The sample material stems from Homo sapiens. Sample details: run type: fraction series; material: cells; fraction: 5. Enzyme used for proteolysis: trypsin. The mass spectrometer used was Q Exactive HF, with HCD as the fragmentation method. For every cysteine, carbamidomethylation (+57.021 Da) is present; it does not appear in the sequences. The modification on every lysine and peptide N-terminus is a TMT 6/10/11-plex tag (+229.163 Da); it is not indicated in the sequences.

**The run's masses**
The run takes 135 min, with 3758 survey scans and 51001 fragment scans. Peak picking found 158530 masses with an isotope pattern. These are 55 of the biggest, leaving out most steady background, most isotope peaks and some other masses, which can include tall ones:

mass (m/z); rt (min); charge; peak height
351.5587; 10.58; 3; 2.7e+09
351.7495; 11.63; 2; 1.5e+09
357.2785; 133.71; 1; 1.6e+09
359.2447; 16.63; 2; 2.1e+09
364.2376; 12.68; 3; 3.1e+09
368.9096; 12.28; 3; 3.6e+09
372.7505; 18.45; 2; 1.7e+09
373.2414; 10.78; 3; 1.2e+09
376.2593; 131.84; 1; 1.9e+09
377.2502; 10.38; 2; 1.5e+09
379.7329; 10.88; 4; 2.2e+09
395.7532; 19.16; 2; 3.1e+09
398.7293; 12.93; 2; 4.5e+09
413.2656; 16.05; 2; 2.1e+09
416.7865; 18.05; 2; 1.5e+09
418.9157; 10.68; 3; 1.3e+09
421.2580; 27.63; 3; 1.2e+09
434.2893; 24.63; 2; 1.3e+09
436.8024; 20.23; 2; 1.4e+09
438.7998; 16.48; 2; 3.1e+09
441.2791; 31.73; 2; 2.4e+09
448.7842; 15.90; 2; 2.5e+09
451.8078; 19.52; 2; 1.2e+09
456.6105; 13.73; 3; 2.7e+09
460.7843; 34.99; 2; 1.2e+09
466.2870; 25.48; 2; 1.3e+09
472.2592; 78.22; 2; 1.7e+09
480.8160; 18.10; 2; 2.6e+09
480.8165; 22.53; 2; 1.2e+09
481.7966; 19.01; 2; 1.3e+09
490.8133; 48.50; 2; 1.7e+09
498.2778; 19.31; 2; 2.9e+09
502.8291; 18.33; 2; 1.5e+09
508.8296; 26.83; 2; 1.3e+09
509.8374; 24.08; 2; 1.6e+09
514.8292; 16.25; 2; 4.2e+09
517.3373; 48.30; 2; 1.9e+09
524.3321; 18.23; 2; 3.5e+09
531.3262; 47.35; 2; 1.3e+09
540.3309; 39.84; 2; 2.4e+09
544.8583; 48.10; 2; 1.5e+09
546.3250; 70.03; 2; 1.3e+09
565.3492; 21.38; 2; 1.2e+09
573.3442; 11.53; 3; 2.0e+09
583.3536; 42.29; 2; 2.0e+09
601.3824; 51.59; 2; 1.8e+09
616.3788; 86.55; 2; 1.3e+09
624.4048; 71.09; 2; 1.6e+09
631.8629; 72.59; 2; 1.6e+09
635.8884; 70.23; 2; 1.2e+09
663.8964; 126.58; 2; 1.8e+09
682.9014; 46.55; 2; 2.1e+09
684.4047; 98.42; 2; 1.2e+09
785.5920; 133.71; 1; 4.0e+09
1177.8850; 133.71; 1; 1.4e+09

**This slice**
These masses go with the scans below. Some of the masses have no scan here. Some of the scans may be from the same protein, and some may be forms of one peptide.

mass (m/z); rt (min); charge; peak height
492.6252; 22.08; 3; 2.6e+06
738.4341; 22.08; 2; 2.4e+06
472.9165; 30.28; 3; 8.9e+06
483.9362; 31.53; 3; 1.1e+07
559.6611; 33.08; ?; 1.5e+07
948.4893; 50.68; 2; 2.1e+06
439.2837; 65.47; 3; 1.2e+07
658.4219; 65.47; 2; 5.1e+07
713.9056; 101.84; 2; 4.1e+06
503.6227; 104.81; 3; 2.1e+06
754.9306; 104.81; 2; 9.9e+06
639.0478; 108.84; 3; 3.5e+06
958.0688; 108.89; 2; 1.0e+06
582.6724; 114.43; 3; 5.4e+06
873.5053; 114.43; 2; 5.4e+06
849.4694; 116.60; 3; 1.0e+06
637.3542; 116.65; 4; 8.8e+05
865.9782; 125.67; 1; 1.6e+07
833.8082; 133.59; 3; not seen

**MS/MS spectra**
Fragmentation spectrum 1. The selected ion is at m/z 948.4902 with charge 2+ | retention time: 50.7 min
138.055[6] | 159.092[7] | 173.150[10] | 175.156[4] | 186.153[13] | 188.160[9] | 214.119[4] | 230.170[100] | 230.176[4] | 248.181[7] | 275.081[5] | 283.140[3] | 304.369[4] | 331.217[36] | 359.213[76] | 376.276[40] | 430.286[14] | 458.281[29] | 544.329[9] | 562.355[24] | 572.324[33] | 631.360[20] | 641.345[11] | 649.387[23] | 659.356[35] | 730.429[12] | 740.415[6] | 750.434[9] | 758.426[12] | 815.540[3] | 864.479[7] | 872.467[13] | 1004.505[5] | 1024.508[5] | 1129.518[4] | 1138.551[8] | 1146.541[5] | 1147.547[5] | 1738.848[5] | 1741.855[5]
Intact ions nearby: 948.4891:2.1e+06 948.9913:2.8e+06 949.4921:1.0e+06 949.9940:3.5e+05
Peak labels:
376.276 y1
562.355 y2
649.387 y3
750.434 y4
864.479 y5
1024.508 y6
1138.551 y7
359.213 b1
458.281 b2
572.324 b3
659.356 b4
758.426 b5
872.467 b6
1146.541 b8
641.345 b4-18
740.415 b5-18
1129.518 b8-17
331.217 a1
430.286 a2
544.329 a3
631.360 a4
730.429 a5
214.119 VN internal
275.081 NC internal
159.092 Imm-W
230.170 intact tag
1147.547 b8 13C
Candidates, best first:
* EVNSVNCNTSWK (high)
Protein: Inositol 1,4,5-trisphosphate-gated calcium channel ITPR3 (ITPR3, Q14573) (or a close relative)

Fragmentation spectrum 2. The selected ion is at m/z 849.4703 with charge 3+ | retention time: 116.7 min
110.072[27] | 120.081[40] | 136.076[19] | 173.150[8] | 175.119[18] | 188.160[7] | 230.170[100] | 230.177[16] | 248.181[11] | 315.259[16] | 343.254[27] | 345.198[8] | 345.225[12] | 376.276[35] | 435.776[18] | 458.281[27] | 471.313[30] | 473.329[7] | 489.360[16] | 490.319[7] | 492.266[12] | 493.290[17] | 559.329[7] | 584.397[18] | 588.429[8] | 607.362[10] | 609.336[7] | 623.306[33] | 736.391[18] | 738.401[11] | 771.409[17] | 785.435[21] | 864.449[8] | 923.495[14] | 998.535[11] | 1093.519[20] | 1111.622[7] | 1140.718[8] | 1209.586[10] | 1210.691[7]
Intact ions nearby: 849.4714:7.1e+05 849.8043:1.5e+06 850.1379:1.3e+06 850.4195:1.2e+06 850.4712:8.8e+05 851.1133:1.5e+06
Peak labels:
376.276 y1
607.362 y4
738.401 y5
343.254 b1
471.313 b2
584.397 b3
315.259 a1
230.170 intact tag
Candidates, best first:
* LQIPEEEREAVATIMSGSK (fairly high)
Protein: Protein regulator of cytokinesis 1 (PRC1, O43663)

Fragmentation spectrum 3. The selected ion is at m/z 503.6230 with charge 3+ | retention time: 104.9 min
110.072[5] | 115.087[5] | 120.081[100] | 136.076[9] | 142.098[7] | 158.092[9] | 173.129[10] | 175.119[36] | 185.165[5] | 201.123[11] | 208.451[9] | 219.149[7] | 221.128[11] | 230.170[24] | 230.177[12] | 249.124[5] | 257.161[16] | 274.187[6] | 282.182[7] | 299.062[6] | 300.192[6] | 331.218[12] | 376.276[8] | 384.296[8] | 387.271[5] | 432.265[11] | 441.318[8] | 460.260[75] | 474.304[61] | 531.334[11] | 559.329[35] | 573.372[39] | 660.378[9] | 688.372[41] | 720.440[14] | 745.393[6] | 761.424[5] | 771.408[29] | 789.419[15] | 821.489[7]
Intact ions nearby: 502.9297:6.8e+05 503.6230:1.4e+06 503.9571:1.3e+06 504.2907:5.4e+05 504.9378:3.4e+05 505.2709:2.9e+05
Peak labels:
175.119 y1
274.187 y2
387.271 y3
474.304 y4
573.372 y5
720.440 y6
821.489 y7
331.218 b1
460.260 b2
559.329 b3
688.372 b4
789.419 b5
158.092 y1-17
257.161 y2-17
771.408 b5-18
432.265 a2
531.334 a3
660.378 a4
761.424 a5
173.129 SL-28 internal
201.123 SL internal
221.128 TF-28 internal
249.124 TF internal
282.182 VSL-18 internal
300.192 VSL internal
120.081 Imm-F
230.170 intact tag
Candidates, best first:
* TEVETFVSLVR (high)
Protein: Inositol 1,4,5-trisphosphate-gated calcium channel ITPR3 (ITPR3, Q14573)

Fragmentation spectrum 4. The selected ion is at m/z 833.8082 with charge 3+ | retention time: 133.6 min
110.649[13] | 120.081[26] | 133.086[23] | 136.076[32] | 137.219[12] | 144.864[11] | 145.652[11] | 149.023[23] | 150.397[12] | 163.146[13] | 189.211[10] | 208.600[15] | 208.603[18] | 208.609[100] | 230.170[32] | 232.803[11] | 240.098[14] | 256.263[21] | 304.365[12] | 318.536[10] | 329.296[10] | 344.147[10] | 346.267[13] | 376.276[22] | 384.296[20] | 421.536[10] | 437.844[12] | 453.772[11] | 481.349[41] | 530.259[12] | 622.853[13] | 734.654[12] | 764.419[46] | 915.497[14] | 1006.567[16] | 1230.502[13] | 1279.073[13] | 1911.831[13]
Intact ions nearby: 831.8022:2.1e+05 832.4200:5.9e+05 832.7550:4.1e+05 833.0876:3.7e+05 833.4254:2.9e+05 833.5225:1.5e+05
Peak labels: no assignments
Candidates, best first: no confident match

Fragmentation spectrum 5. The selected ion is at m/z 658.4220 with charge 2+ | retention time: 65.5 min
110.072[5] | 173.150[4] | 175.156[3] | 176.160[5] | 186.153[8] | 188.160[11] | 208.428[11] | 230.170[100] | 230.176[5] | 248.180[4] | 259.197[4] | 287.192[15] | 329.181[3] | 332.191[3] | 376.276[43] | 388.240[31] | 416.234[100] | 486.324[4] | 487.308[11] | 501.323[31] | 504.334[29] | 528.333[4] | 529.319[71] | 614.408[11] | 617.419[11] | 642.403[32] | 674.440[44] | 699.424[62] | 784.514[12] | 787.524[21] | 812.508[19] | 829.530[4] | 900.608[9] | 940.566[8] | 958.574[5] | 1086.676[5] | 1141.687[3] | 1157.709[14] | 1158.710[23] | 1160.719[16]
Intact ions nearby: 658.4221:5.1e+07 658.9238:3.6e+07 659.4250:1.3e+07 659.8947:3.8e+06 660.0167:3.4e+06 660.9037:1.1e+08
Peak labels:
376.276 y1
504.334 y2
617.419 y3
674.440 y4
787.524 y5
900.608 y6
287.192 b1
416.234 b2
529.319 b3
642.403 b4
699.424 b5
812.508 b6
940.566 b7
486.324 y2-18
487.308 y2-17
259.197 a1
388.240 a2
501.323 a3
614.408 a4
784.514 a6
230.170 intact tag
Candidates, best first:
* GEIIGIQK (high)
Protein: Transmembrane protein 45B (TMEM45B, Q96B21)

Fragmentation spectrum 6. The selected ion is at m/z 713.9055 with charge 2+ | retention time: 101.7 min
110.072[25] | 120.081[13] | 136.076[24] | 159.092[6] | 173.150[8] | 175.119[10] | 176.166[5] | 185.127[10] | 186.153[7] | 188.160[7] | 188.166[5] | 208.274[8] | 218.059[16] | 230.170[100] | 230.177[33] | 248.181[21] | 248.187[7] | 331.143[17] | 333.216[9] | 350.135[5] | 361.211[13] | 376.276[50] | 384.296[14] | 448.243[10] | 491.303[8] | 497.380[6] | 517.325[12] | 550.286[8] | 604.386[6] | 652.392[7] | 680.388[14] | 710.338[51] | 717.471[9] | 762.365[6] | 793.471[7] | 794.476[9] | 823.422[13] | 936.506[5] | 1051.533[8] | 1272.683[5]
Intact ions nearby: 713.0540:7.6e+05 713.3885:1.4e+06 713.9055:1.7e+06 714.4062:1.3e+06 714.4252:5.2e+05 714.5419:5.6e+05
Peak labels:
376.276 y1
491.303 y2
604.386 y3
717.471 y4
361.211 b1
448.243 b2
710.338 b4
823.422 b5
936.506 b6
1051.533 b7
333.216 a1
350.135 SFD internal
120.081 Imm-F
230.170 intact tag
Candidates, best first:
* MSFDIIDK (high)
Protein: SURP and G-patch domain-containing protein 2 (SUGP2, Q8IX01)

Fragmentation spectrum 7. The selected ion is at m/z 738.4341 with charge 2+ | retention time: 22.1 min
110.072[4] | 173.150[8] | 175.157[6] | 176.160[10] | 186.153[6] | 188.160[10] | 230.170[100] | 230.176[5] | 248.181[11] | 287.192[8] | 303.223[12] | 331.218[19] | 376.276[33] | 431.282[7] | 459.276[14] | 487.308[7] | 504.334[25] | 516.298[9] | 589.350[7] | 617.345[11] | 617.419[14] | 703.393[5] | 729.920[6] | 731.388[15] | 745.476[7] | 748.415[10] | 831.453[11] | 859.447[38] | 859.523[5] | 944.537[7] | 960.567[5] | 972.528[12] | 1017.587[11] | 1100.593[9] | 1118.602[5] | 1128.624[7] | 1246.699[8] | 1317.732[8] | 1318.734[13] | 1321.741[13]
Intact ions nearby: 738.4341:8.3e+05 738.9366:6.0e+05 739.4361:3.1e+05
Peak labels:
376.276 y1
504.334 y2
617.419 y3
745.476 y4
859.523 y5
960.567 y6
1017.587 y7
331.218 b1
459.276 b2
516.298 b3
617.345 b4
731.388 b5
859.447 b6
972.528 b7
1100.593 b8
487.308 y2-17
1128.624 y8-17
303.223 a1
431.282 a2
589.350 a4
703.393 a5
831.453 a6
944.537 a7
729.920 precursor-17^2
230.170 intact tag
Candidates, best first:
* TQGTNQIQK (high)
Protein: SURP and G-patch domain-containing protein 2 (SUGP2, Q8IX01)

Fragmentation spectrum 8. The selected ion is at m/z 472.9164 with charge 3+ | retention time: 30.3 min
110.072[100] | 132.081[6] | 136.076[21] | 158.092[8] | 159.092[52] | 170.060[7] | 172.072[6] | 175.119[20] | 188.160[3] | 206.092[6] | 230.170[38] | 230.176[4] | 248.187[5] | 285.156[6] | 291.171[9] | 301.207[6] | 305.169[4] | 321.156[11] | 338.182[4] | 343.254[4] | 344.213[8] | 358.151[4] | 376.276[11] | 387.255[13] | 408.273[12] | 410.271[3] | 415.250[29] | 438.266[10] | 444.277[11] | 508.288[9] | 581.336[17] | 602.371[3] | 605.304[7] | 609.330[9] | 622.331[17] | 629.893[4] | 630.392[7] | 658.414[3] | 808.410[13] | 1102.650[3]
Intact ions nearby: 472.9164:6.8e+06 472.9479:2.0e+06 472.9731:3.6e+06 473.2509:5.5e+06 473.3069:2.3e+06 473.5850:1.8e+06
Peak labels:
175.119 y1
338.182 y2
508.288 y4
622.331 y5
808.410 y6
344.213 b2
415.250 b3
609.330 b5
305.169 b5^2
158.092 y1-17
321.156 y2-17
605.304 y5-17
387.255 a3
581.336 a5
172.072 NG internal
285.156 NGL internal
358.151 WNG internal
110.072 Imm-H
136.076 Imm-Y
159.092 Imm-W
230.170 intact tag
Candidates, best first:
* GGAGHWNGLYR (high)
Protein: Inositol 1,4,5-trisphosphate-gated calcium channel ITPR3 (ITPR3, Q14573)

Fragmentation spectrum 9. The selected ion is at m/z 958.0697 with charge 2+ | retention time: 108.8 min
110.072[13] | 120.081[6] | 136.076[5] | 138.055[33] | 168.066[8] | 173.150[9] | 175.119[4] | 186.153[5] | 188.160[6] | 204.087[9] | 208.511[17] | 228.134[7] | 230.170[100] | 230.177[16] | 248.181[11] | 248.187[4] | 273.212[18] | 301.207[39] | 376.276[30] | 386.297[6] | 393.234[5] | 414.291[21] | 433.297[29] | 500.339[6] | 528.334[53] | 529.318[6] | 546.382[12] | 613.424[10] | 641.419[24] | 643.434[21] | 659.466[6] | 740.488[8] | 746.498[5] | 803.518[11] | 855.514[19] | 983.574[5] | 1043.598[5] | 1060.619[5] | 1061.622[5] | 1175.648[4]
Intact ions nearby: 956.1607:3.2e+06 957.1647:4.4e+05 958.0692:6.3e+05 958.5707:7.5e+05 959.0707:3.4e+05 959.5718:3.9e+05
Peak labels:
376.276 y1
433.297 y2
546.382 y3
659.466 y4
746.498 y5
803.518 y6
1060.619 y8
1175.648 y9
301.207 b1
414.291 b2
528.334 b3
641.419 b4
740.488 b5
855.514 b6
983.574 b7
1043.598 y8-17
273.212 a1
386.297 a2
500.339 a3
613.424 a4
228.134 LN internal
230.170 intact tag
1061.622 y8 13C
Candidates, best first:
* ALNIVDQEGSLLGK (high)
Protein: SURP and G-patch domain-containing protein 2 (SUGP2, Q8IX01)

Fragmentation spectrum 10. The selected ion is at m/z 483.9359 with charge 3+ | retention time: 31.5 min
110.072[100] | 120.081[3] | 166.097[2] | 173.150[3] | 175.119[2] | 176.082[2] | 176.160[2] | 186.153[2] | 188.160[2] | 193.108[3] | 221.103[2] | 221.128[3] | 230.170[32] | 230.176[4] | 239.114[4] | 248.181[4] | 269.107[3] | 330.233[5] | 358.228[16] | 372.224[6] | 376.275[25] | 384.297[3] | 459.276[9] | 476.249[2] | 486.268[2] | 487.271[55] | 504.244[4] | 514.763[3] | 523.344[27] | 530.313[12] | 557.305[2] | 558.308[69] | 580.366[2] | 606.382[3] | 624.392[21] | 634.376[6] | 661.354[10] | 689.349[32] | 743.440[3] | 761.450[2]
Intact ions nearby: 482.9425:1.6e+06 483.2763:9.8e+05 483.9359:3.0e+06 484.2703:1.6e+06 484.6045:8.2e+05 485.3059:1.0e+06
Peak labels:
376.275 y1
523.344 y2
624.392 y3
761.450 y4
358.228 b1
487.271 b2
558.308 b3
689.349 b4
606.382 y3-18
743.440 y4-18
372.224 y4-18^2
330.233 a1
459.276 a2
530.313 a3
661.354 a4
221.103 HT-18 internal
239.114 HT internal
269.107 MH internal
110.072 Imm-H
120.081 Imm-F
230.170 intact tag
Candidates, best first:
* QEAMHTFK (high)
Protein: Inositol 1,4,5-trisphosphate-gated calcium channel ITPR3 (ITPR3, Q14573)

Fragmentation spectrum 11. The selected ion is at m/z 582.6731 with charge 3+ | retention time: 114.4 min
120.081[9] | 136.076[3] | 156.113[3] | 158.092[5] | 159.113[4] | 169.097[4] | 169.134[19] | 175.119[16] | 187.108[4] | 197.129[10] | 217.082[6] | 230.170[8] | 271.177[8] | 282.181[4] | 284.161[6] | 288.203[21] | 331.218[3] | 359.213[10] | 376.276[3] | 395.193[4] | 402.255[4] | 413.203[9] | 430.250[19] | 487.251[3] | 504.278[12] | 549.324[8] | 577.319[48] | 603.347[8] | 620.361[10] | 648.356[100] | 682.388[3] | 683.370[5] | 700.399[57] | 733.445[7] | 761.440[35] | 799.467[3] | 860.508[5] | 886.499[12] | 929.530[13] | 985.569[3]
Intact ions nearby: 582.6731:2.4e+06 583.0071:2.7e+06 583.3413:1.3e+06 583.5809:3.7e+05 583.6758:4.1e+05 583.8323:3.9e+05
Peak labels:
175.119 y1
288.203 y2
504.278 y4
603.347 y5
700.399 y6
799.467 y7
886.499 y8
985.569 y9
359.213 b1
430.250 b2
577.319 b3
648.356 b4
761.440 b5
860.508 b6
158.092 y1-17
271.177 y2-17
487.251 y4-17
682.388 y6-18
683.370 y6-17
929.530 b7-18
331.218 a1
402.255 a2
549.324 a3
620.361 a4
733.445 a5
159.113 VS-28 internal
169.097 VS-18 internal
169.134 VP-28 internal
187.108 VS internal
197.129 VP internal
217.082 SE internal
284.161 SVP internal
413.203 PVSE internal
120.081 Imm-F
230.170 intact tag
Candidates, best first:
* EAFAIVSVPVSEIR (high)
Protein: Inositol 1,4,5-trisphosphate-gated calcium channel ITPR3 (ITPR3, Q14573)

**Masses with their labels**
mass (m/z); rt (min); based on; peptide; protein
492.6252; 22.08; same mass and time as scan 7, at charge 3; TQGTNQIQK; SUGP2
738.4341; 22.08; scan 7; TQGTNQIQK; SUGP2
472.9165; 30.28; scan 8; GGAGHWNGLYR; ITPR3
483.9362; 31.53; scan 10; QEAMHTFK; ITPR3
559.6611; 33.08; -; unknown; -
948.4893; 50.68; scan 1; EVNSVNCNTSWK; ITPR3 (or a close relative)
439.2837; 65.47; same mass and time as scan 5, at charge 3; GEIIGIQK; TMEM45B
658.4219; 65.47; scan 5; GEIIGIQK; TMEM45B
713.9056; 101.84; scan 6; MSFDIIDK; SUGP2
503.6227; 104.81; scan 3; TEVETFVSLVR; ITPR3
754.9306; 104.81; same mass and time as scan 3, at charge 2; TEVETFVSLVR; ITPR3
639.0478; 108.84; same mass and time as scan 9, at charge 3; ALNIVDQEGSLLGK; SUGP2
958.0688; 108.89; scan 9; ALNIVDQEGSLLGK; SUGP2
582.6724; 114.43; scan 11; EAFAIVSVPVSEIR; ITPR3
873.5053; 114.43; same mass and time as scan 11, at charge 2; EAFAIVSVPVSEIR; ITPR3
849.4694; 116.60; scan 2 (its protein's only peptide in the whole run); LQIPEEEREAVATIMSGSK; PRC1 (rests on one peptide)
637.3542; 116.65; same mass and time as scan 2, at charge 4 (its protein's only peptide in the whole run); LQIPEEEREAVATIMSGSK; PRC1 (rests on one peptide)
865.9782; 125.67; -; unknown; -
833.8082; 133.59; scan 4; unknown; -

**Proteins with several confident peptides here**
- Scans 1, 3, 8, 10 and 11: 5 peptides of Inositol 1,4,5-trisphosphate-gated calcium channel ITPR3 (ITPR3, Q14573). These scans cover residues 209-220, 295-305, 427-440, 613-623 and 1086-1093 of its 2671 residues. 1 of the peptides could also come from a close relative.
- Scans 6, 7 and 9: 3 peptides of SURP and G-patch domain-containing protein 2 (SUGP2, Q8IX01). These scans cover residues 215-228, 265-273 and 314-321 of its 1082 residues.